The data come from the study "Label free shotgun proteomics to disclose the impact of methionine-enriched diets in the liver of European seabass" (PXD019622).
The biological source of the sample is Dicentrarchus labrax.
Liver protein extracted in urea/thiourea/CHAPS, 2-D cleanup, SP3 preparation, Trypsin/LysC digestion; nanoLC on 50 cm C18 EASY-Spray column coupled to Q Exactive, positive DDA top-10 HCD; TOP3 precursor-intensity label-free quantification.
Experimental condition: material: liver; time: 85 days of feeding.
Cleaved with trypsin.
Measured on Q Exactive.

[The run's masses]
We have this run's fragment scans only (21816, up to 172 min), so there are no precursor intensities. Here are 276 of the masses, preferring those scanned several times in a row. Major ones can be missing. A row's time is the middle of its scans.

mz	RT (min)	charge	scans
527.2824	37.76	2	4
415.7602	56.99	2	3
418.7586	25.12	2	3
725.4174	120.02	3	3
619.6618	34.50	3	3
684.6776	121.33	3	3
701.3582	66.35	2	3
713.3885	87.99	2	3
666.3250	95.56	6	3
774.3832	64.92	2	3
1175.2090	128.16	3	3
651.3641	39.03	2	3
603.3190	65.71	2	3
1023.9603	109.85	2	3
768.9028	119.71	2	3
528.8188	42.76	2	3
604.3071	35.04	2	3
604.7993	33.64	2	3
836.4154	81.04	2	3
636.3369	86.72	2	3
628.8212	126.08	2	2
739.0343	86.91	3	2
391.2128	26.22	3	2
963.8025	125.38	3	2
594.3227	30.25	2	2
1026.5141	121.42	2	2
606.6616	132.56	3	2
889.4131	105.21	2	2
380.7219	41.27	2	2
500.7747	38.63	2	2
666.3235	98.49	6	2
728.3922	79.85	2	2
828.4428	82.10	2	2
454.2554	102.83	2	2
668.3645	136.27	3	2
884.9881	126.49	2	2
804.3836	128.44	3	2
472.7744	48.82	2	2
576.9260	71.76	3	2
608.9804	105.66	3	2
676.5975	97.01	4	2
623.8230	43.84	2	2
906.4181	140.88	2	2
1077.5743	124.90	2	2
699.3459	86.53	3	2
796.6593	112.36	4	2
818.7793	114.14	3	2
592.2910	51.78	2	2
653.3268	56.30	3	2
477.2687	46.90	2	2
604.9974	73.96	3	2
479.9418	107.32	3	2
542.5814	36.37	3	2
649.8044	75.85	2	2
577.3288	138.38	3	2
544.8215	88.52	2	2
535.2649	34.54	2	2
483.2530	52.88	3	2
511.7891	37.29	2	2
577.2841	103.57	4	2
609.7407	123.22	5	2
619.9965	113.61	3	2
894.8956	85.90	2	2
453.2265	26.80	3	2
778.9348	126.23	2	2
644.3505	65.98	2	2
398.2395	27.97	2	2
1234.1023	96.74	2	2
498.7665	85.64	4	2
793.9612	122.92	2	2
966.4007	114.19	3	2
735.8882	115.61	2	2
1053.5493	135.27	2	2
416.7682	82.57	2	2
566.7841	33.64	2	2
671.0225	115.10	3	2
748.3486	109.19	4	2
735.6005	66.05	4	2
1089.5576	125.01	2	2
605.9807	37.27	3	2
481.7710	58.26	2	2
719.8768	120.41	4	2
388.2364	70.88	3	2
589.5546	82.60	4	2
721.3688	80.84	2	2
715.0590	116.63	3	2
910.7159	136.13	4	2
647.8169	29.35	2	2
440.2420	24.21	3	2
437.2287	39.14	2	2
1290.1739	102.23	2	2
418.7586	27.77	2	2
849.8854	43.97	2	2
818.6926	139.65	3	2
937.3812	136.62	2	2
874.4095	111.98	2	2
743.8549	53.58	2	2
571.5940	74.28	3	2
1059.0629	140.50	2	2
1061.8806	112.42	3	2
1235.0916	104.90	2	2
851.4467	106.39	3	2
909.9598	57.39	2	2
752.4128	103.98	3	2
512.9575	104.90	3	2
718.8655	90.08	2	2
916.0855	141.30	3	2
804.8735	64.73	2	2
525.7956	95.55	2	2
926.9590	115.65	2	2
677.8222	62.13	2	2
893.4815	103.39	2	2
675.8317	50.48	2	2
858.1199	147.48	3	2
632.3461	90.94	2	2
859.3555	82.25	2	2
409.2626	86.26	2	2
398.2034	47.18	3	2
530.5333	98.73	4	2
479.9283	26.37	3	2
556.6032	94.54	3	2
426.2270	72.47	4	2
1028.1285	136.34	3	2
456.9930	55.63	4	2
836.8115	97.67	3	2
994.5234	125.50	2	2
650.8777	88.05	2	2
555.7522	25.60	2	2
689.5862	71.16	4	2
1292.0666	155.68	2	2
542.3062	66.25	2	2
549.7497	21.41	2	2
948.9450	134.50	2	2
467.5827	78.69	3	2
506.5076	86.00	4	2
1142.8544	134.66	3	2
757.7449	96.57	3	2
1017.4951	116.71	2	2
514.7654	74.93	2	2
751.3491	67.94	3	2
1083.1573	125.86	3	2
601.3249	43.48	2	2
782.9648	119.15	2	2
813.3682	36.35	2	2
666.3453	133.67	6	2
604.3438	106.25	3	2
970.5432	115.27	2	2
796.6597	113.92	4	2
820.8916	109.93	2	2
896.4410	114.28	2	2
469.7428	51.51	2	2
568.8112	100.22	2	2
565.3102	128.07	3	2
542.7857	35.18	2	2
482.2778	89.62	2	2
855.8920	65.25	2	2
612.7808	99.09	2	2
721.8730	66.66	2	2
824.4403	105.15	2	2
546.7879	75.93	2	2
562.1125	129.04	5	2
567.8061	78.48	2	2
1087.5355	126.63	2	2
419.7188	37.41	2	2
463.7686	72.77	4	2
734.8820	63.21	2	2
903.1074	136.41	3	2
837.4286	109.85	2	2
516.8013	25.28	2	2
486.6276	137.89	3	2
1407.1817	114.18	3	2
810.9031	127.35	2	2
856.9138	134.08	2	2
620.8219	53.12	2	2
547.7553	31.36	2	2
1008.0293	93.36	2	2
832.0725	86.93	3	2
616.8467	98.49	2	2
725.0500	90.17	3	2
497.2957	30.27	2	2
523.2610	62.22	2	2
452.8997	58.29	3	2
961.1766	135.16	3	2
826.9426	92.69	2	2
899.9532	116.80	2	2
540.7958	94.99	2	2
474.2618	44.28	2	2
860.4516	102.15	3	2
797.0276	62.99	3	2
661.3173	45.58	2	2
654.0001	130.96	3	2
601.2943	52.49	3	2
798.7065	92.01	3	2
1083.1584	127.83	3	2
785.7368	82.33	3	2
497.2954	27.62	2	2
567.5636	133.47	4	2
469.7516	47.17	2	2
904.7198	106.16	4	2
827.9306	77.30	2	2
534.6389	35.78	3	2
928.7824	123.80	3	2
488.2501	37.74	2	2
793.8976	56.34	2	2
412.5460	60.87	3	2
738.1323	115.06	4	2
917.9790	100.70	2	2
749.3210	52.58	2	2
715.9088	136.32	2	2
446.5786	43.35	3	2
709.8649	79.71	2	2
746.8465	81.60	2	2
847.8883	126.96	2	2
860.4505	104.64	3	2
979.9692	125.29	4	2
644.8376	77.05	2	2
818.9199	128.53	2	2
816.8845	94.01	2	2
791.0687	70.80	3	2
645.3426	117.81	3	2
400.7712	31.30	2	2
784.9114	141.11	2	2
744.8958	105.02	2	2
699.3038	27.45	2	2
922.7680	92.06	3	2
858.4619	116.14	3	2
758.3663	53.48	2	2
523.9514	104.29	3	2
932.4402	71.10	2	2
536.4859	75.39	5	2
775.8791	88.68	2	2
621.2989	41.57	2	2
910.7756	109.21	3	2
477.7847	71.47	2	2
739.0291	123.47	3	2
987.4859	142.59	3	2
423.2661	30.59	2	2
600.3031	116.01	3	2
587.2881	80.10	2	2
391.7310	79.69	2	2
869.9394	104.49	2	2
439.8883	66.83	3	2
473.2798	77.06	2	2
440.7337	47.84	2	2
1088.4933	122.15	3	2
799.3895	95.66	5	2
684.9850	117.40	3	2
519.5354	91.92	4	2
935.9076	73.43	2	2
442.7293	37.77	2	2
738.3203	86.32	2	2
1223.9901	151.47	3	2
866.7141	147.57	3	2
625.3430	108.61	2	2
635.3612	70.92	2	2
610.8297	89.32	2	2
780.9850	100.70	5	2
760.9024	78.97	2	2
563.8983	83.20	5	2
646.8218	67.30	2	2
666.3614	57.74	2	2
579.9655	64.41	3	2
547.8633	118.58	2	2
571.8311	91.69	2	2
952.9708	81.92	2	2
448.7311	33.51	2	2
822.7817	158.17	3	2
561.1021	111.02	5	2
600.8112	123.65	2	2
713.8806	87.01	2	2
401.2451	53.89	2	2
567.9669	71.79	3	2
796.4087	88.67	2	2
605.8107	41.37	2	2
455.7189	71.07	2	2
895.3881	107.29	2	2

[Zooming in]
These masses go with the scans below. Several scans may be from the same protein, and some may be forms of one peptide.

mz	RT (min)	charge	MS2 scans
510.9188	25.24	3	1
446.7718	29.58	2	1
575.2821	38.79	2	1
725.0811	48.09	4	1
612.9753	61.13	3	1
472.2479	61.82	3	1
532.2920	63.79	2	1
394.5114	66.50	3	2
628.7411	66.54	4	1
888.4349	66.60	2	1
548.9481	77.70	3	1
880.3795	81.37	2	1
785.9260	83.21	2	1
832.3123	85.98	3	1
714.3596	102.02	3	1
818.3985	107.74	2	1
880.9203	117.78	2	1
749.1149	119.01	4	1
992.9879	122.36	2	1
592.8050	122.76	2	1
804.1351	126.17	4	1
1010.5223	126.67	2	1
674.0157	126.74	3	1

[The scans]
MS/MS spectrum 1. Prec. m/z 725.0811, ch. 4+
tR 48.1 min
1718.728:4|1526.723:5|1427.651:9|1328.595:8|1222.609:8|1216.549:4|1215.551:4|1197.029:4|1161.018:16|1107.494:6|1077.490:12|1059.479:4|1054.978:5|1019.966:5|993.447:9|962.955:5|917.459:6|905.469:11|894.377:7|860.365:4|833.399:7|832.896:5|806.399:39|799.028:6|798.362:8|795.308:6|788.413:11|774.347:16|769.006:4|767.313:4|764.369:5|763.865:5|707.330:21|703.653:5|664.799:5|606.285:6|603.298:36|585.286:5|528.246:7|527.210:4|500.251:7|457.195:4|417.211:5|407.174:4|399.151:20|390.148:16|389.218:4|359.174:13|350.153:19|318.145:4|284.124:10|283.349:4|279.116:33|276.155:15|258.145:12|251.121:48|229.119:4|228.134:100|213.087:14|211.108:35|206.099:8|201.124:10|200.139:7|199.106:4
Best candidate: VQMFAPDADQMHVVNHC[Carbamidomethyl]EGKPTEEK
Certainty: very strong
Next best: nothing close
Source protein: Si:ch211-153b23.5 (A0A8C4EHH5)
Annotation:
- 276.155: y2 +EK
- 603.298: y5 +PTE
- 788.413: y7 +GK
- 917.459: y8 +E
- 1077.490: y9 +C[Carbamidomethyl]
- 1328.595: y11 +NH
- 664.799: y11²⁺
- 1427.651: y12 +V
- 1526.723: y13 +V
- 763.865: y13²⁺
- 1054.978: y18²⁺
- 703.653: y18³⁺
- 1161.018: y20²⁺ +PD
- 774.347: y20³⁺
- 228.134: b2 +VQ
- 359.174: b3 +M
- 258.145: y2-H2O
- 585.286: y5-H2O
- 1059.479: y9-H2O
- 211.108: b2-NH3
- 200.139: a2
- 199.106: int. PT
- 213.087: int. PD
- 251.121: int. MF-CO
- 279.116: int. MF
- 284.124: int. APD
- 350.153: int. MFA
- 399.151: int. PDAD
- 407.174: int. QMF
- 457.195: int. PTEE
- 527.210: int. PDADQ
- 764.369: y13²⁺ isotope

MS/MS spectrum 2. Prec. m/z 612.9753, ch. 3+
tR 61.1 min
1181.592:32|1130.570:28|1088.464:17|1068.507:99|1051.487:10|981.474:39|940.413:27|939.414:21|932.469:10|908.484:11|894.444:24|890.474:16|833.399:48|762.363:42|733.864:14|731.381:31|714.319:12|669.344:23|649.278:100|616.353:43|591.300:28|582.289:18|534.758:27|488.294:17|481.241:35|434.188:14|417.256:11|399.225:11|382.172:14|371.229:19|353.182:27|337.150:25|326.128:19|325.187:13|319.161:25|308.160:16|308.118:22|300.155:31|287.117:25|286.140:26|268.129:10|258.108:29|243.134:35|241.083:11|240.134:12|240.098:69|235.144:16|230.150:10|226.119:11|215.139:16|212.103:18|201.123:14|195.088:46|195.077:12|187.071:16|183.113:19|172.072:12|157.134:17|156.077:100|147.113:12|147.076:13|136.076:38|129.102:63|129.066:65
Best candidate: EQLEGVISSYDQANRK
Certainty: very strong
Next best: nothing close
Source protein: SKICH domain-containing protein (calcoco2, A0A8C4NZ08)
Annotation:
- 147.113: y1 +K
- 417.256: y3 +NR
- 488.294: y4 +A
- 616.353: y5 +Q
- 731.381: y6 +D
- 894.444: y7 +Y
- 981.474: y8 +S
- 1068.507: y9 +S
- 534.758: y9²⁺
- 1181.592: y10 +I
- 591.300: y10²⁺
- 669.344: y12²⁺ +GV
- 733.864: y13²⁺ +E
- 258.108: b2 +EQ
- 129.102: y1-H2O
- 1051.487: y9-NH3
- 582.289: y10-H2O²⁺
- 240.098: b2-H2O
- 241.083: b2-NH3
- 353.182: b3-H2O
- 268.129: int. EGV-H2O
- 286.140: int. EGV
- 300.155: int. LEG
- 399.225: int. LEGV
- 136.076: immonium Y

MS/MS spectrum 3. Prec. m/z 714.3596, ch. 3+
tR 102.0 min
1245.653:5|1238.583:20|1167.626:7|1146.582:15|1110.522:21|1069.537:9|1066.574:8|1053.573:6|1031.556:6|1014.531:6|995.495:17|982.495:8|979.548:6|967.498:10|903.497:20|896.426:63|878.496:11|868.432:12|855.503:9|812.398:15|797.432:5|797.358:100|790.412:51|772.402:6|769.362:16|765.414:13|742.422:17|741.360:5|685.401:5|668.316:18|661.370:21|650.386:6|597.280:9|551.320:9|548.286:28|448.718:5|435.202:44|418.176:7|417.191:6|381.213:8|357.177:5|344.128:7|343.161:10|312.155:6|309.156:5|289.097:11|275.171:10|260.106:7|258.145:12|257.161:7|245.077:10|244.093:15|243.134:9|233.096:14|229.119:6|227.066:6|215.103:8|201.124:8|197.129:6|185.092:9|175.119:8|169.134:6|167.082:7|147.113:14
Best candidate: RYYGGAEVVDQIELLC[Carbamidomethyl]QK
Certainty: very strong
Next best: nothing close
Source protein: Serine hydroxymethyltransferase (SHMT2, E6ZF77)
Annotation:
- 147.113: y1 +K
- 275.171: y2 +Q
- 435.202: y3 +C[Carbamidomethyl]
- 548.286: y4 +L
- 661.370: y5 +L
- 790.412: y6 +E
- 903.497: y7 +I
- 1031.556: y8 +Q
- 1146.582: y9 +D
- 1245.653: y10 +V
- 597.280: b5
- 668.316: b6 +A
- 797.358: b7 +E
- 896.426: b8 +V
- 448.718: b8²⁺
- 995.495: b9 +V
- 1110.522: b10 +D
- 1238.583: b11 +Q
- 257.161: y2-H2O
- 258.145: y2-NH3
- 417.191: y3-H2O
- 418.176: y3-NH3
- 772.402: y6-H2O
- 1014.531: y8-NH3
- 769.362: a7
- 868.432: a8
- 967.498: a9
- 201.124: int. EV-CO
- 215.103: int. VD
- 229.119: int. EV
- 243.134: int. IE
- 244.093: int. DQ
- 289.097: int. C[Carbamidomethyl]Q
- 343.161: int. VDQ
- 357.177: int. DQI

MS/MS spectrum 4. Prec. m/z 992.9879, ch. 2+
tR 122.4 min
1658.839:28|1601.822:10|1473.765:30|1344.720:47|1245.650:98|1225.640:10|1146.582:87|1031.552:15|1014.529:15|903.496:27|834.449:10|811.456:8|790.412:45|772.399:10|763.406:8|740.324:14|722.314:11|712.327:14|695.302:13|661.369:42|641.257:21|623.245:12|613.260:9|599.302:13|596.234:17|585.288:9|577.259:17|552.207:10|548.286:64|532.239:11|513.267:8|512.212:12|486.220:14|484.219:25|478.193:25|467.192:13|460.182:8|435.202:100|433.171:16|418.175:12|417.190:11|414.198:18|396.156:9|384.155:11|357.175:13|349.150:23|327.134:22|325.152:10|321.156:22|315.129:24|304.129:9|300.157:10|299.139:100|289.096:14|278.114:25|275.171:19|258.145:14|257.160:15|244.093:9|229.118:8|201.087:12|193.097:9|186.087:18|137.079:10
Relative to scan 3, this peptide measures about 156.10 Da lighter. Shared peaks include that scan's y3, y4, y5, y6, y7, y8, y9 and y10. Moved by the same mass: that scan's b6 to 512.212 (b5 here), b7 to 641.257 (b6 here), b8 to 740.324 (b7 here).
Best candidate: YYGGAEVVDQIELLC[Carbamidomethyl]QK
Certainty: very strong
Next best: nothing close
Source protein: Serine hydroxymethyltransferase (SHMT2, E6ZF77)
Annotation:
- 275.171: y2 +QK
- 435.202: y3 +C[Carbamidomethyl]
- 548.286: y4 +L
- 661.369: y5 +L
- 790.412: y6 +E
- 903.496: y7 +I
- 1031.552: y8 +Q
- 1146.582: y9 +D
- 1245.650: y10 +V
- 1344.720: y11 +V
- 1473.765: y12 +E
- 1601.822: y14 +GA
- 1658.839: y15 +G
- 327.134: b2 +YY
- 384.155: b3 +G
- 512.212: b5 +GA
- 641.257: b6 +E
- 740.324: b7 +V
- 257.160: y2-H2O
- 258.145: y2-NH3
- 417.190: y3-H2O
- 418.175: y3-NH3
- 772.399: y6-H2O
- 1014.529: y8-NH3
- 623.245: b6-H2O
- 722.314: b7-H2O
- 299.139: a2
- 484.219: a5
- 613.260: a6
- 712.327: a7
- 186.087: int. GGA
- 201.087: int. AE
- 229.118: int. EV
- 244.093: int. DQ
- 278.114: int. YGG
- 289.096: int. C[Carbamidomethyl]Q
- 300.157: int. AEV
- 315.129: int. GGAE
- 349.150: int. YGGA
- 357.175: int. DQI
- 486.220: int. DQIE

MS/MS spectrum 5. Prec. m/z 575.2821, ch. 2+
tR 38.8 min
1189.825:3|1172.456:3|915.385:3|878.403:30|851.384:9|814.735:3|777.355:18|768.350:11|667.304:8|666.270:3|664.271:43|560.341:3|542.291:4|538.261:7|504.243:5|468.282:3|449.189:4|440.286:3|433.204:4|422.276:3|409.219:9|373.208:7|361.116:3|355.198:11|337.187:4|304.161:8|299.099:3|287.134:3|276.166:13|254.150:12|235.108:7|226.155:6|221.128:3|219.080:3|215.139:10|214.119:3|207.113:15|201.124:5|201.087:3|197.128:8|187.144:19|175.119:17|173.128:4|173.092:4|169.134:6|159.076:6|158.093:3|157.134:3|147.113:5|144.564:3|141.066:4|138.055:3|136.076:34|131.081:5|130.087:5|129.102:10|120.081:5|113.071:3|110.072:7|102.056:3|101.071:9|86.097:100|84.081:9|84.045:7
Best candidate: GTITIC[Carbamidomethyl]AEER
Certainty: very strong
Next best: nothing close
Source protein: Copine-3 (LOC127369596, A0A8C4H6K2)
Annotation:
- 175.119: y1 +R
- 304.161: y2 +E
- 433.204: y3 +E
- 504.243: y4 +A
- 664.271: y5 +C[Carbamidomethyl]
- 777.355: y6 +I
- 878.403: y7 +T
- 159.076: b2 +GT
- 373.208: b4 +IT
- 158.093: y1-NH3
- 287.134: y2-NH3
- 538.261: y9-NH3²⁺
- 141.066: b2-H2O
- 254.150: b3-H2O
- 355.198: b4-H2O
- 468.282: b5-H2O
- 131.081: a2
- 173.092: int. AE-CO
- 187.144: int. TI-CO
- 197.128: int. TI-H2O
- 201.087: int. AE
- 215.139: int. TI
- 361.116: int. C[Carbamidomethyl]AE
- 84.045: immonium E-H2O
- 86.097: immonium L/I
- 102.056: immonium E

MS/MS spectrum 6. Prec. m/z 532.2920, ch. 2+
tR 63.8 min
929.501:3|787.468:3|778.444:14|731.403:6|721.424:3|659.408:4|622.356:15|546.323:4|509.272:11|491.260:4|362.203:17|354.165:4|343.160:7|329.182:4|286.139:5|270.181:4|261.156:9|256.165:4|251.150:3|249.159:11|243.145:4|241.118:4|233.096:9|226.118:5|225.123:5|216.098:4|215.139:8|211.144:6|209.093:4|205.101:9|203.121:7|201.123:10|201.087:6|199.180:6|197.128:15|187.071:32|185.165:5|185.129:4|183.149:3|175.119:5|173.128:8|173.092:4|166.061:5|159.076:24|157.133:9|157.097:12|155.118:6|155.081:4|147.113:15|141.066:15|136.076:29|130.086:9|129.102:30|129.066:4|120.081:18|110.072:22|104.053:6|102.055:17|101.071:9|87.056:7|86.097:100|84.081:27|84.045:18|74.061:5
Best candidate: GEVGVLFTNK
Certainty: very strong
Next best: nothing close
Source protein: Ribosome assembly factor mrt4 (mrto4, A0A8C4E3J1)
Annotation:
- 147.113: y1 +K
- 261.156: y2 +N
- 362.203: y3 +T
- 509.272: y4 +F
- 622.356: y5 +L
- 721.424: y6 +V
- 778.444: y7 +G
- 187.071: b2 +GE
- 286.139: b3 +V
- 343.160: b4 +G
- 129.102: y1-H2O
- 130.086: y1-NH3
- 243.145: y2-H2O
- 491.260: y4-H2O
- 159.076: a2
- 157.097: int. VG
- 216.098: int. TN
- 256.165: int. VGV
- 270.181: int. GVL
- 74.061: immonium T
- 84.045: immonium E-H2O
- 84.081: immonium K-NH3
- 86.097: immonium L/I
- 87.056: immonium N
- 102.055: immonium E
- 120.081: immonium F

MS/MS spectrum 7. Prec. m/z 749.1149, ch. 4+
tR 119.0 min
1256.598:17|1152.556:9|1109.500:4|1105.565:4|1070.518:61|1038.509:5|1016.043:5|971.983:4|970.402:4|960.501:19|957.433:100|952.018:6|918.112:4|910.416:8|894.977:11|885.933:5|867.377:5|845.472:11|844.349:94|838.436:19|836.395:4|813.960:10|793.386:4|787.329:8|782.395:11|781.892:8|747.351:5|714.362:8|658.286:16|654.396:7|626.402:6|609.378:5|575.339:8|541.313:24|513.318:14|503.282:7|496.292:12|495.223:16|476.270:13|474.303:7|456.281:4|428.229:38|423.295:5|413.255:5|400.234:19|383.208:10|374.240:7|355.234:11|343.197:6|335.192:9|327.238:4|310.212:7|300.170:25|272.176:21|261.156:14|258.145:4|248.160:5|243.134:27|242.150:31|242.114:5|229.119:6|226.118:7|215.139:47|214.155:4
Best candidate: unidentified

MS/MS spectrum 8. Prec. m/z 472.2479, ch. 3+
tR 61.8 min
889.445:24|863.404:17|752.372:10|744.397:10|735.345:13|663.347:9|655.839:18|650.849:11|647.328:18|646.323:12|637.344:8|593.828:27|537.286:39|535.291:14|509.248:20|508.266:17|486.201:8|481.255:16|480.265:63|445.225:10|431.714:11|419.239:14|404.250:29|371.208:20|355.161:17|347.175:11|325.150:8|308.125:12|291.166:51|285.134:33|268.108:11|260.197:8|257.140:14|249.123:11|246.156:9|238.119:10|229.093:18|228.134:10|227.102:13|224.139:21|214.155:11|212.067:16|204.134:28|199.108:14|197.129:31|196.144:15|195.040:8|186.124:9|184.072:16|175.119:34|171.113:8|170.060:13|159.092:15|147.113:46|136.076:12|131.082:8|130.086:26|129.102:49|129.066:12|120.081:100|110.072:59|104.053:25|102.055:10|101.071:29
Best candidate: NNLNPTWRPFR
Certainty: strong
Next best: nothing close
Source protein: Copine-3 (LOC127369596, A0A8C4H6K2)
Annotation:
- 175.119: y1 +R
- 419.239: y3 +PF
- 480.265: y7²⁺
- 537.286: y8²⁺ +N
- 593.828: y9²⁺ +L
- 650.849: y10²⁺ +N
- 229.093: b2 +NN
- 744.397: y5-NH3
- 212.067: b2-NH3
- 325.150: b3-NH3
- 120.081: immonium F
- 159.092: immonium W

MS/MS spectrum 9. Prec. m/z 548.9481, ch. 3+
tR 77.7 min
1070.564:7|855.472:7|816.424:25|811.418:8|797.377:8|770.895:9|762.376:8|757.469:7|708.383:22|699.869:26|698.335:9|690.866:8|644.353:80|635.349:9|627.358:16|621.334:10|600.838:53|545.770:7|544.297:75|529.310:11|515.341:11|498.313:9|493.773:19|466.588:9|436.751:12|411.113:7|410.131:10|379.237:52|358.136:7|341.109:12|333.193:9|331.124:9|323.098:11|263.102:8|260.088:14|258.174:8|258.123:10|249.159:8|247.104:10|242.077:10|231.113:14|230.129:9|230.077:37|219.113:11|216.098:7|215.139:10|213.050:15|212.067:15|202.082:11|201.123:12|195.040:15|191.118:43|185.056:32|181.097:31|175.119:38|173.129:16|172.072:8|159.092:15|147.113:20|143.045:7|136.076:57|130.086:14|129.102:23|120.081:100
Best candidate: DNQSLTNDIEALRR
Certainty: very strong
Next best: nothing close
Source protein: SKICH domain-containing protein (calcoco2, A0A8C4NZ08)
Annotation:
- 175.119: y1 +R
- 515.341: y4 +ALR
- 258.174: y4²⁺
- 757.469: y6 +IE
- 379.237: y6²⁺
- 436.751: y7²⁺ +D
- 493.773: y8²⁺ +N
- 544.297: y9²⁺ +T
- 600.838: y10²⁺ +L
- 644.353: y11²⁺ +S
- 708.383: y12²⁺ +Q
- 230.077: b2 +DN
- 358.136: b3 +Q
- 498.313: y4-NH3
- 627.358: y5-NH3
- 855.472: y7-NH3
- 1070.564: y9-NH3
- 635.349: y11-H2O²⁺
- 699.869: y12-NH3²⁺
- 212.067: b2-H2O
- 213.050: b2-NH3
- 341.109: b3-NH3
- 202.082: a2
- 173.129: int. SL-CO
- 201.123: int. SL
- 215.139: int. LT
- 216.098: int. QS
- 331.124: int. TND

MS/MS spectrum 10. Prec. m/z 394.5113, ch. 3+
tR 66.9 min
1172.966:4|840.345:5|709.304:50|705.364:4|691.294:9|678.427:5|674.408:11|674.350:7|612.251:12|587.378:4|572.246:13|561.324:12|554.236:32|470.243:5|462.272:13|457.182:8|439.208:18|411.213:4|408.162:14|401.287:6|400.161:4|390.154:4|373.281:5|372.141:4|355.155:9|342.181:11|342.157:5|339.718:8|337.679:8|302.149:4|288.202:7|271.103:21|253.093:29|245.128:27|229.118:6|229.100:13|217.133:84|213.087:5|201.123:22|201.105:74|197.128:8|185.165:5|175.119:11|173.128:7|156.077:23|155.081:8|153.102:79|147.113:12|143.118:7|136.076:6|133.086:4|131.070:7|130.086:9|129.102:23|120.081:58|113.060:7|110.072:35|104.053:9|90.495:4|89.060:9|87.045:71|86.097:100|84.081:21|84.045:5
Best candidate: PFPMPGFHDH
Certainty: very strong
Next best: nothing close
Source protein: Serine hydroxymethyltransferase (SHMT2, E6ZF77)
Annotation:
- 156.077: y1 +H
- 271.103: y2 +D
- 408.162: y3 +H
- 612.251: y5 +GF
- 709.304: y6 +P
- 355.155: y6²⁺
- 840.345: y7 +M
- 245.128: b2 +PF
- 342.181: b3 +P
- 253.093: y2-H2O
- 390.154: y3-H2O
- 691.294: y6-H2O
- 217.133: a2
- 302.149: int. PGF
- 342.157: int. GFH
- 400.161: int. FHD
- 439.208: int. PGFH
- 457.182: int. GFHD
- 554.236: int. PGFHD
- 104.053: immonium M
- 110.072: immonium H
- 120.081: immonium F

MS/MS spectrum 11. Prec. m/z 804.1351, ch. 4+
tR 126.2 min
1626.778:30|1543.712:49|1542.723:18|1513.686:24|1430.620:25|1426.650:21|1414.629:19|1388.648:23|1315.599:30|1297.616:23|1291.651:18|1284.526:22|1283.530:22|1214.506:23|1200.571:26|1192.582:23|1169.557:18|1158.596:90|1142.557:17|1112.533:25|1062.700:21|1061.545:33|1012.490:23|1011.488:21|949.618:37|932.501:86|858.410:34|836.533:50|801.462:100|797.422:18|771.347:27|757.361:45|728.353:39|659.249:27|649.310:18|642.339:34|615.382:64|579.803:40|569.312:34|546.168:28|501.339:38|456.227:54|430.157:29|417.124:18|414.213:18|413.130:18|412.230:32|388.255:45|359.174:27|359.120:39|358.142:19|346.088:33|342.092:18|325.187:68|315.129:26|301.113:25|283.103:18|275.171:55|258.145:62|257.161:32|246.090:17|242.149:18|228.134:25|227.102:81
Best candidate: IVDEDRPWTGQESLAQDDPEMWNLLQK
Certainty: very strong
Next best: nothing close
Source protein: Serine hydroxymethyltransferase (SHMT2, E6ZF77)
Annotation:
- 275.171: y2 +QK
- 388.255: y3 +L
- 501.339: y4 +L
- 615.382: y5 +N
- 801.462: y6 +W
- 932.501: y7 +M
- 1061.545: y8 +E
- 1158.596: y9 +P
- 579.803: y9²⁺
- 1388.648: y11 +DD
- 728.353: b6
- 1011.488: b8 +PW
- 1112.533: b9 +T
- 1169.557: b10 +G
- 1297.616: b11 +Q
- 649.310: b11²⁺
- 1426.650: b12 +E
- 1513.686: b13 +S
- 1626.778: b14 +L
- 257.161: y2-H2O
- 258.145: y2-NH3
- 227.102: int. PE
- 228.134: int. NL
- 242.149: int. LQ
- 315.129: int. GQE
- 358.142: int. PEM
- 359.120: int. QDD
- 414.213: int. WNL
- 430.157: int. AQDD
- 771.347: int. PEMWNL
- 1012.490: b8 isotope

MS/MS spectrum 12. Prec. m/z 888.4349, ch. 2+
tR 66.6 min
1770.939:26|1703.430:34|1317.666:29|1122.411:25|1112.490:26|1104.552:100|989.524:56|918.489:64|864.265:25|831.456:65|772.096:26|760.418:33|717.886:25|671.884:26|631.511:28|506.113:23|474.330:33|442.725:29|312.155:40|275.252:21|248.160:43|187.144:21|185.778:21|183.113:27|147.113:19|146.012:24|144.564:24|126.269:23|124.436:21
Best candidate: LSEENVDASAGNDILTK
Certainty: very strong
Next best: nothing close
Source protein: RAB11 binding and LisH domain, coiled-coil and HEAT repeat containing (relch, A0A8C4F7W5)
Annotation:
- 147.113: y1 +K
- 248.160: y2 +T
- 474.330: y4 +IL
- 760.418: y7 +GND
- 831.456: y8 +A
- 918.489: y9 +S
- 989.524: y10 +A
- 1104.552: y11 +D
- 1317.666: y13 +NV
- 183.113: b2-H2O
- 312.155: b3-H2O

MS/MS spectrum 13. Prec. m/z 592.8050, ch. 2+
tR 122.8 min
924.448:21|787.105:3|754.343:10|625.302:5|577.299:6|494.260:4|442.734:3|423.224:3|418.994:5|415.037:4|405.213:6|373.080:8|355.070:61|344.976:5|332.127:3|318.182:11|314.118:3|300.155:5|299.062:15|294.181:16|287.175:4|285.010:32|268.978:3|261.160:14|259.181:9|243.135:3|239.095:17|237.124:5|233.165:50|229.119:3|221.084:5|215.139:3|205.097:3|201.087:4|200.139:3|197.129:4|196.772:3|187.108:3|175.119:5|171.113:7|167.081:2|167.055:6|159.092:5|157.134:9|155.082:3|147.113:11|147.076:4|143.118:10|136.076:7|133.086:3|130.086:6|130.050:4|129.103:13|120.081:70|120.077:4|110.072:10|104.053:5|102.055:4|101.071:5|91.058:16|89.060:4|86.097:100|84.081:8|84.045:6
Best candidate: LFGIEMAEFK
Certainty: very strong
Next best: nothing close
Source protein: Ribosome assembly factor mrt4 (mrto4, A0A8C4E3J1)
Annotation:
- 147.113: y1 +K
- 294.181: y2 +F
- 423.224: y3 +E
- 494.260: y4 +A
- 625.302: y5 +M
- 754.343: y6 +E
- 924.448: y8 +GI
- 261.160: b2 +LF
- 318.182: b3 +G
- 129.103: y1-H2O
- 130.086: y1-NH3
- 405.213: y3-H2O
- 233.165: a2
- 143.118: int. GI-CO
- 171.113: int. GI
- 201.087: int. AE
- 205.097: int. FG
- 215.139: int. IE-CO
- 243.135: int. IE
- 300.155: int. GIE
- 314.118: int. EMA-H2O
- 332.127: int. EMA
- 84.045: immonium E-H2O
- 84.081: immonium K-NH3
- 86.097: immonium L/I
- 102.055: immonium E
- 104.053: immonium M
- 120.081: immonium F

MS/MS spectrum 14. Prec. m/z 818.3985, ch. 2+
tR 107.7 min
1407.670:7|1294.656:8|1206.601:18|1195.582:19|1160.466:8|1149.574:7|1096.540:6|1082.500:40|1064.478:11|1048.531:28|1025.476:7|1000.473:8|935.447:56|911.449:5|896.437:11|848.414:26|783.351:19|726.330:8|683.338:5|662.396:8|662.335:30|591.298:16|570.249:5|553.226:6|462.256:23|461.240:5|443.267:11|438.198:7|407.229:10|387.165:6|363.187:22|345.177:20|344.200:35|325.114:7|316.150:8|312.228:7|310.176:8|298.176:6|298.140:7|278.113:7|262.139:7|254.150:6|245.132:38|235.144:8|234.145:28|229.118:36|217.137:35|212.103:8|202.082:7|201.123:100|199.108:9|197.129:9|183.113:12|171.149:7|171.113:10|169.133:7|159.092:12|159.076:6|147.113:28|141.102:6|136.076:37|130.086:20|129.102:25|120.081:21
Best candidate: DLSNGTLSWAEVESK
Certainty: very strong
Next best: nothing close
Source protein: Glycine--tRNA ligase (A0A8C4FCL3)
Annotation:
- 147.113: y1 +K
- 234.145: y2 +S
- 363.187: y3 +E
- 462.256: y4 +V
- 591.298: y5 +E
- 662.335: y6 +A
- 848.414: y7 +W
- 935.447: y8 +S
- 1048.531: y9 +L
- 1149.574: y10 +T
- 1206.601: y11 +G
- 1407.670: y13 +SN
- 229.118: b2 +DL
- 316.150: b3 +S
- 129.102: y1-H2O
- 130.086: y1-NH3
- 345.177: y3-H2O
- 298.140: b3-H2O
- 570.249: b6-H2O
- 683.338: b7-H2O
- 201.123: a2
- 159.076: int. GT
- 202.082: int. SN
- 387.165: int. WAE
- 159.092: immonium W

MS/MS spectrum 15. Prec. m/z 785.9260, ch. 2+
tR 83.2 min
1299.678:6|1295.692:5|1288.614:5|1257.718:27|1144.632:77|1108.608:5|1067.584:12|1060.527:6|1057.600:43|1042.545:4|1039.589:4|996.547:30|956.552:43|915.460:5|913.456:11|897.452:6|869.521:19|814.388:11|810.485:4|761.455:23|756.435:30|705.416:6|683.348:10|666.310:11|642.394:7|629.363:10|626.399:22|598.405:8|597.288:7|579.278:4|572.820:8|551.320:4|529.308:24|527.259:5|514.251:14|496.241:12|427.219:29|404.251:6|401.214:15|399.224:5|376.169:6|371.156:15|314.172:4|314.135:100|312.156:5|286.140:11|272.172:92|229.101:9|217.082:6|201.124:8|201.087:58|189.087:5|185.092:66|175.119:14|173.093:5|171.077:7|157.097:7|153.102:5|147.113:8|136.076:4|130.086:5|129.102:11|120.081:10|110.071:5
Best candidate: [Acetyl]-AAELSTSINIKEPR
Certainty: very strong
Next best: nothing close
Source protein: Sidoreflexin (sfxn1, A0A8C4H7X4)
Annotation:
- 175.119: y1 +R
- 272.172: y2 +P
- 401.214: y3 +E
- 529.308: y4 +K
- 642.394: y5 +I
- 756.435: y6 +N
- 869.521: y7 +I
- 956.552: y8 +S
- 1057.600: y9 +T
- 1144.632: y10 +S
- 572.820: y10²⁺
- 1257.718: y11 +L
- 629.363: y11²⁺
- 185.092: b2 +[Acetyl]-AA
- 314.135: b3 +E
- 427.219: b4 +L
- 514.251: b5 +S
- 1042.545: b10
- 1299.678: b12 +KE
- 1039.589: y9-H2O
- 496.241: b5-H2O
- 597.288: b6-H2O
- 157.097: a2
- 286.140: a3
- 399.224: a4
- 171.077: int. ST-H2O
- 173.093: int. AE-CO
- 189.087: int. ST
- 201.087: int. AE
- 201.124: int. LS
- 314.172: int. AEL
Likely interfering peptide: RVVISAPSADAPMFVMGVNHEK (3+), giving y1 147.113, y4 527.259, b6 626.399, y6 683.348, b8 810.485, y7 814.388, y8 913.456, b10 996.547, y9 1060.527, b11 1067.584, y11 1288.614

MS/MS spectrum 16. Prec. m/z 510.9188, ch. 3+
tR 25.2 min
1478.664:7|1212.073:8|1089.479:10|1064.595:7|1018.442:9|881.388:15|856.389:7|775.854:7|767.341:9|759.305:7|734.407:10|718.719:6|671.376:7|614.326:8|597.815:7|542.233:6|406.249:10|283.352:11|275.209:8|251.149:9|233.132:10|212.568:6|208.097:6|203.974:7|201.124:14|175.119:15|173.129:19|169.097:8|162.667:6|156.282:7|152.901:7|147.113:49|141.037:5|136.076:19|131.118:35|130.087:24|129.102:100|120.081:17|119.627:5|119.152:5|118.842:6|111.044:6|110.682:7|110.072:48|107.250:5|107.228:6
Best candidate: LQSLAHNMDDMKK
Certainty: strong
Next best: LSQLAHNMDDMKK - very weak
Two adjacent residues could be the other way round.
Source protein: SKICH domain-containing protein (calcoco2, A0A8C4NZ08)
Annotation (first sequence):
- 147.113: y1 +K
- 275.209: y2 +K
- 406.249: y3 +M
- 767.341: y6 +MDD
- 881.388: y7 +N
- 1018.442: y8 +H
- 1089.479: y9 +A
- 129.102: y1-H2O
- 130.087: y1-NH3
- 110.072: immonium H

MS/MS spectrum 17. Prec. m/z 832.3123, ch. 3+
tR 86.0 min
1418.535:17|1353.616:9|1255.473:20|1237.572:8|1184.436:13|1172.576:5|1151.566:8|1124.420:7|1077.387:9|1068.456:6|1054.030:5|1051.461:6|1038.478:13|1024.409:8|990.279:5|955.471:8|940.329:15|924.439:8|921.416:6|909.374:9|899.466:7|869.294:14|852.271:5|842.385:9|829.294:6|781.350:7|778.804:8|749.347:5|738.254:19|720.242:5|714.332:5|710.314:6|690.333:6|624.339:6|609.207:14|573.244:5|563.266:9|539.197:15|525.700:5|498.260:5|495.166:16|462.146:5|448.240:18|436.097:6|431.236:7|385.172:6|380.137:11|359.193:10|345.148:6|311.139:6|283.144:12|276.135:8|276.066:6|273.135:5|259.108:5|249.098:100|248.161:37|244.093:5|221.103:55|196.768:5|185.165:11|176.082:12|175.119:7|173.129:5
Best candidate: [Gln->pyro-Glu]-QHMDNEMAHYAC[Carbamidomethyl]DC[Carbamidomethyl]WDAETK
Certainty: very strong
Next best: nothing close
Source protein: Glycine--tRNA ligase (A0A8C4FCL3)
Annotation:
- 248.161: y2 +TK
- 448.240: y4 +AE
- 563.266: y5 +D
- 749.347: y6 +W
- 909.374: y7 +C[Carbamidomethyl]
- 1024.409: y8 +D
- 1184.436: y9 +C[Carbamidomethyl]
- 1255.473: y10 +A
- 1418.535: y11 +Y
- 249.098: b2 +[Gln->pyro-Glu]-QH
- 380.137: b3 +M
- 495.166: b4 +D
- 609.207: b5 +N
- 738.254: b6 +E
- 869.294: b7 +M
- 940.329: b8 +A
- 1077.387: b9 +H
- 539.197: b9²⁺
- 359.193: y3-H2O
- 273.135: y5-H2O²⁺
- 720.242: b6-H2O
- 852.271: b7-NH3
- 221.103: a2
- 244.093: int. NE
- 276.066: int. C[Carbamidomethyl]D
- 436.097: int. C[Carbamidomethyl]DC[Carbamidomethyl]
- 462.146: int. DC[Carbamidomethyl]W

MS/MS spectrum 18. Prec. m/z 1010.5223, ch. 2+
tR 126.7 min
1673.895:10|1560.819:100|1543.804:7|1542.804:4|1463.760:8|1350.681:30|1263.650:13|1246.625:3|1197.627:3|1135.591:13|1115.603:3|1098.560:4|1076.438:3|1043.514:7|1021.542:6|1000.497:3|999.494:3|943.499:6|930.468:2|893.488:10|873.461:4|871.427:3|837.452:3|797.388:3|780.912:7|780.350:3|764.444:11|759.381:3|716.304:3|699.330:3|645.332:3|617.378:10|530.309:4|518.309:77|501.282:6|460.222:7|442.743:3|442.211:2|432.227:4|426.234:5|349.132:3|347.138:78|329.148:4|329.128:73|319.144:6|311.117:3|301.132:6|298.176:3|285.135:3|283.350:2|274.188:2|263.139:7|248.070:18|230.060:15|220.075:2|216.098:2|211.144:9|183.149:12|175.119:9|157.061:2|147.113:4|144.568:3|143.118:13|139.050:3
Best candidate: C[Carbamidomethyl]SVLPLSQNQEFVPFVR
Certainty: very strong
Next best: nothing close
Source protein: Glycine--tRNA ligase (A0A8C4FCL3)
Annotation:
- 175.119: y1 +R
- 274.188: y2 +V
- 518.309: y4 +PF
- 617.378: y5 +V
- 764.444: y6 +F
- 893.488: y7 +E
- 1021.542: y8 +Q
- 1135.591: y9 +N
- 1263.650: y10 +Q
- 1350.681: y11 +S
- 1463.760: y12 +L
- 1560.819: y13 +P
- 780.912: y13²⁺
- 1673.895: y14 +L
- 837.452: y14²⁺
- 248.070: b2 +C[Carbamidomethyl]S
- 347.138: b3 +V
- 460.222: b4 +L
- 999.494: b9
- 501.282: y4-NH3
- 1246.625: y10-NH3
- 1542.804: y13-H2O
- 1543.804: y13-NH3
- 230.060: b2-H2O
- 329.128: b3-H2O
- 442.211: b4-H2O
- 220.075: a2
- 319.144: a3
- 432.227: a4
- 183.149: int. LP-CO
- 211.144: int. LP
- 216.098: int. SQ
- 298.176: int. PLS
- 426.234: int. PLSQ
- 1000.497: b9 isotope

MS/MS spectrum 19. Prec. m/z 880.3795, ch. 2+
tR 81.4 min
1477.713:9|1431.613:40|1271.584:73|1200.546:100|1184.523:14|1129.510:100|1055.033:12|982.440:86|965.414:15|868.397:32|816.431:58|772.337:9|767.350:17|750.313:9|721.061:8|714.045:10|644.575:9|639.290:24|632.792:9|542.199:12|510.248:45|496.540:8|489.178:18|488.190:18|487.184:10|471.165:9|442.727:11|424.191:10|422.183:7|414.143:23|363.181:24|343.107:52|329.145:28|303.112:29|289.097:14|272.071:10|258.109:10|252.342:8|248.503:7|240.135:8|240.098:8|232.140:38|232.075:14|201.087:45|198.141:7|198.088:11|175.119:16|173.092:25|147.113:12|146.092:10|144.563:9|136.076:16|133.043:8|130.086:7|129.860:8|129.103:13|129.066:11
Best candidate: AEQC[Carbamidomethyl]AAFNTQEFMGR
Certainty: very strong
Next best: nothing close
Source protein: PLAC domain-containing protein (A0A8C4E9K7)
Annotation:
- 175.119: y1 +R
- 232.140: y2 +G
- 363.181: y3 +M
- 510.248: y4 +F
- 639.290: y5 +E
- 767.350: y6 +Q
- 868.397: y7 +T
- 982.440: y8 +N
- 1129.510: y9 +F
- 1200.546: y10 +A
- 1271.584: y11 +A
- 1431.613: y12 +C[Carbamidomethyl]
- 201.087: b2 +AE
- 329.145: b3 +Q
- 489.178: b4 +C[Carbamidomethyl]
- 965.414: y8-NH3
- 471.165: b4-H2O
- 542.199: b5-H2O
- 173.092: a2
- 232.075: int. C[Carbamidomethyl]A
- 240.098: int. EQ-H2O
- 258.109: int. EQ
- 289.097: int. QC[Carbamidomethyl]
- 303.112: int. C[Carbamidomethyl]AA
- 133.043: immonium C(cam)

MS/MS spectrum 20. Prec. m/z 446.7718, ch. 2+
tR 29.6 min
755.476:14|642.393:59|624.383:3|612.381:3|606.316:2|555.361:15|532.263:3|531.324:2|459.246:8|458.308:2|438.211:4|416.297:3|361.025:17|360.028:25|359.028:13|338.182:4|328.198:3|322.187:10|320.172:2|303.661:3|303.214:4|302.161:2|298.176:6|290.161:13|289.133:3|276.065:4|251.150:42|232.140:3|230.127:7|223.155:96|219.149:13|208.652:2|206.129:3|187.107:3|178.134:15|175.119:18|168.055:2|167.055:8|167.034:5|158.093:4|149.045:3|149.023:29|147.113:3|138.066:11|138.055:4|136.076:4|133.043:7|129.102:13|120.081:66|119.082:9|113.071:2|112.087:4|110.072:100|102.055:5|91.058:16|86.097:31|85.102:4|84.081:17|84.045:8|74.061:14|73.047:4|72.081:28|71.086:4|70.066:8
Best candidate: HISPLIGR
Certainty: very strong
Next best: nothing close
Source protein: Sidoreflexin (sfxn1, A0A8C4H7X4)
Annotation:
- 175.119: y1 +R
- 232.140: y2 +G
- 458.308: y4 +LI
- 555.361: y5 +P
- 642.393: y6 +S
- 755.476: y7 +I
- 251.150: b2 +HI
- 338.182: b3 +S
- 158.093: y1-NH3
- 328.198: y3-NH3
- 624.383: y6-H2O
- 320.172: b3-H2O
- 223.155: a2
- 298.176: int. ISP
- 70.066: immonium P
- 86.097: immonium L/I
- 110.072: immonium H
- 112.087: immonium R-NH3

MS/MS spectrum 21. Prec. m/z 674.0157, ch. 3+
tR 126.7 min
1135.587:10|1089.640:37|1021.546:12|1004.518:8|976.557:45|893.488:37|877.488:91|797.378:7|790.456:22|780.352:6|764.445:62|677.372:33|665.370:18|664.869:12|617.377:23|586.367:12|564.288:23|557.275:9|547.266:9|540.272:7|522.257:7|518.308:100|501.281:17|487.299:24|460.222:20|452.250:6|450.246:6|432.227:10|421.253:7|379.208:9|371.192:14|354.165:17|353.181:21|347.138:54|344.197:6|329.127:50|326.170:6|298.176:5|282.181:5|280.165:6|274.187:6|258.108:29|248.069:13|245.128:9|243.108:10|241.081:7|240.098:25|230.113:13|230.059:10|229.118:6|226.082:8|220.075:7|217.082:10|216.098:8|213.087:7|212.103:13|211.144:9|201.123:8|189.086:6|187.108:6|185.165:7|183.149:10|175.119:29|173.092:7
The same neutral mass as scan 18, in a different charge state and at about the same time. Shared peaks include that scan's y1, y2, y4, y5, y6, y7, y8 and y9.
Best candidate: C[Carbamidomethyl]SVLPLSQNQEFVPFVR
Certainty: very strong
Next best: nothing close
Source protein: Glycine--tRNA ligase (A0A8C4FCL3)
Annotation:
- 175.119: y1 +R
- 274.187: y2 +V
- 421.253: y3 +F
- 518.308: y4 +P
- 617.377: y5 +V
- 764.445: y6 +F
- 893.488: y7 +E
- 1021.546: y8 +Q
- 1135.587: y9 +N
- 248.069: b2 +C[Carbamidomethyl]S
- 347.138: b3 +V
- 460.222: b4 +L
- 557.275: b5 +P
- 501.281: y4-NH3
- 1004.518: y8-NH3
- 230.059: b2-H2O
- 329.127: b3-H2O
- 220.075: a2
- 432.227: a4
- 183.149: int. LP-CO
- 187.108: int. SV
- 201.123: int. LS
- 211.144: int. LP
- 216.098: int. SQ
- 230.113: int. QE-CO
- 240.098: int. QE-H2O
- 243.108: int. QN
- 245.128: int. PF
- 258.108: int. QE
- 280.165: int. PLS-H2O
- 298.176: int. PLS
- 344.197: int. FVP

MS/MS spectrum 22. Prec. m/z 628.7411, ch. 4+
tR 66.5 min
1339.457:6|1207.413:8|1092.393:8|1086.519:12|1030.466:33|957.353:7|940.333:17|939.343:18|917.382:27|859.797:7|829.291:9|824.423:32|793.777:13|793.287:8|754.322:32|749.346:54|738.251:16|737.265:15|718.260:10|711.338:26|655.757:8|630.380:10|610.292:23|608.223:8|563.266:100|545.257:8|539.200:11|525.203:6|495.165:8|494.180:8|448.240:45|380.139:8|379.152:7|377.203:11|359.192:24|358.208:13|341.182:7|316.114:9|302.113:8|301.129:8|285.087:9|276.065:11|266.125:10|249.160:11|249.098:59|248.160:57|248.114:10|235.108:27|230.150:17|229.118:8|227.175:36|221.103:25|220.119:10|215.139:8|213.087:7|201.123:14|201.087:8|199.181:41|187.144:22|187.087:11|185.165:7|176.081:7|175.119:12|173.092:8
Against scan 17, the neutral mass is about 17.02 Da heavier. The peaks in common include that scan's y2, y4, y5 and y6. Moved by the same mass: that scan's b2 to 266.125, b8 to 957.353.
Best candidate: QHMDNEMAHYAC[Carbamidomethyl]DC[Carbamidomethyl]WDAETK
Certainty: strong
Next best: nothing close
Source protein: Glycine--tRNA ligase (A0A8C4FCL3)
Annotation:
- 248.160: y2 +TK
- 377.203: y3 +E
- 448.240: y4 +A
- 563.266: y5 +D
- 749.346: y6 +W
- 266.125: b2 +QH
- 957.353: b8
- 230.150: y2-H2O
- 359.192: y3-H2O
- 545.257: y5-H2O
- 248.114: b2-H2O
- 249.098: b2-NH3
- 379.152: b3-H2O
- 380.139: b3-NH3
- 494.180: b4-H2O
- 495.165: b4-NH3
- 608.223: b5-H2O
- 737.265: b6-H2O
- 738.251: b6-NH3
- 939.343: b8-H2O
- 940.333: b8-NH3
- 539.200: b9-NH3²⁺
- 655.757: b11-H2O²⁺
- 793.287: b13-H2O²⁺
- 793.777: b13-NH3²⁺
- 173.092: int. AE-CO
- 201.087: int. AE
- 235.108: int. YA
- 276.065: int. C[Carbamidomethyl]D
- 301.129: int. HY
- 302.113: int. WD
- 316.114: int. DAE

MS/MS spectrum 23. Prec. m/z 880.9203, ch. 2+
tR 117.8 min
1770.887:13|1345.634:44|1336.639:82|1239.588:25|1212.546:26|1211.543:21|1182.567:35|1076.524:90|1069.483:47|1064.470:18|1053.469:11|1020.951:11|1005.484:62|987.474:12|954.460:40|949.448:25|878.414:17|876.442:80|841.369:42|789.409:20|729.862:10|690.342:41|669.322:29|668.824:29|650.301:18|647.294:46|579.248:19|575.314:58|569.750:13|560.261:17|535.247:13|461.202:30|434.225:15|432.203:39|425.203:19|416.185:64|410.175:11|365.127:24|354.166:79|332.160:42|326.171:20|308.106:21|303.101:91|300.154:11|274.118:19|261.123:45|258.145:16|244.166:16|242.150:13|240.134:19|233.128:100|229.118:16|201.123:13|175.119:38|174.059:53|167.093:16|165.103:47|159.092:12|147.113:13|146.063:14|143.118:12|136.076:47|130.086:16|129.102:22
Best candidate: [Gln->pyro-Glu]-QELAPYAESVDSEALR
Certainty: very strong
Next best: nothing close
Source protein: Apolipoprotein A-IV (A0A8C4DD04)
Annotation:
- 175.119: y1 +R
- 575.314: y5
- 690.342: y6 +D
- 789.409: y7 +V
- 876.442: y8 +S
- 1005.484: y9 +E
- 1076.524: y10 +A
- 1239.588: y11 +Y
- 1336.639: y12 +P
- 668.824: y12²⁺
- 354.166: b3 +[Gln->pyro-Glu]-QEL
- 425.203: b4 +A
- 987.474: y9-H2O
- 326.171: a3
- 332.160: int. APY
- 461.202: int. PYAE
- 136.076: immonium Y
- 669.322: y12²⁺ isotope

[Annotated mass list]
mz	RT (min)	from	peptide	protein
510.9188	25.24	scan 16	LQSLAHNMDDMKK	calcoco2
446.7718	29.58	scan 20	HISPLIGR	sfxn1
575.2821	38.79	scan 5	GTITIC[Carbamidomethyl]AEER	Copine-3 (A0A8C4H6K2)
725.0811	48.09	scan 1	VQMFAPDADQMHVVNHC[Carbamidomethyl]EGKPTEEK	Si:ch211-153b23.5 (A0A8C4EHH5)
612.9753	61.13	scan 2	EQLEGVISSYDQANRK	calcoco2
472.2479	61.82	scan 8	NNLNPTWRPFR	Copine-3 (A0A8C4H6K2)
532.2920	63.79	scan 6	GEVGVLFTNK	mrto4
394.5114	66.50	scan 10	PFPMPGFHDH	SHMT2
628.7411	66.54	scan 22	QHMDNEMAHYAC[Carbamidomethyl]DC[Carbamidomethyl]WDAETK	Glycine--tRNA ligase (A0A8C4FCL3)
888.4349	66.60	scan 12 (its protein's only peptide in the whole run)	LSEENVDASAGNDILTK	relch (rests on one peptide)
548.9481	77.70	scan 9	DNQSLTNDIEALRR	calcoco2
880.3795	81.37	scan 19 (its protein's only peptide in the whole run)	AEQC[Carbamidomethyl]AAFNTQEFMGR	PLAC domain-containing protein (A0A8C4E9K7) (rests on one peptide)
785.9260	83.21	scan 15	[Acetyl]-AAELSTSINIKEPR	sfxn1
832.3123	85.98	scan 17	[Gln->pyro-Glu]-QHMDNEMAHYAC[Carbamidomethyl]DC[Carbamidomethyl]WDAETK	Glycine--tRNA ligase (A0A8C4FCL3)
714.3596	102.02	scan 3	RYYGGAEVVDQIELLC[Carbamidomethyl]QK	SHMT2
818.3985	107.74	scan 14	DLSNGTLSWAEVESK	Glycine--tRNA ligase (A0A8C4FCL3)
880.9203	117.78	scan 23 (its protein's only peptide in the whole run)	[Gln->pyro-Glu]-QELAPYAESVDSEALR	Apolipoprotein A-IV (A0A8C4DD04) (rests on one peptide)
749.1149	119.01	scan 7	unknown	-
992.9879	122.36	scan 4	YYGGAEVVDQIELLC[Carbamidomethyl]QK	SHMT2
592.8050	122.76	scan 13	LFGIEMAEFK	mrto4
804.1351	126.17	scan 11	IVDEDRPWTGQESLAQDDPEMWNLLQK	SHMT2
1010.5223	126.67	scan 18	C[Carbamidomethyl]SVLPLSQNQEFVPFVR	Glycine--tRNA ligase (A0A8C4FCL3)
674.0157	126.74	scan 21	C[Carbamidomethyl]SVLPLSQNQEFVPFVR	Glycine--tRNA ligase (A0A8C4FCL3)

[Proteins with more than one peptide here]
- Scans 2, 9 and 16: 3 peptides of SKICH domain-containing protein (calcoco2, A0A8C4NZ08). These scans cover residues 376-388, 455-470 and 512-525 of its 636 residues.
- Scans 3, 4, 10 and 11: 4 peptides of Serine hydroxymethyltransferase (SHMT2, E6ZF77). These scans cover residues 46-72, 114-131 and 504-513 of its 513 residues.
- Scans 5 and 8: 2 peptides of Copine-3 (LOC127369596, A0A8C4H6K2). These scans cover residues 135-144 and 193-203 of its 554 residues.
- Scans 6 and 13: 2 peptides of Ribosome assembly factor mrt4 (mrto4, A0A8C4E3J1). These scans cover residues 99-108 and 193-202 of its 238 residues.
- Scans 14, 17, 18, 21 and 22: 3 peptides of Glycine--tRNA ligase (A0A8C4FCL3). These scans cover residues 445-464, 633-649 and 727-741 of its 758 residues.
- Scans 15 and 20: 2 peptides of Sidoreflexin (sfxn1, A0A8C4H7X4). These scans cover residues 37-50 and 206-213 of its 357 residues.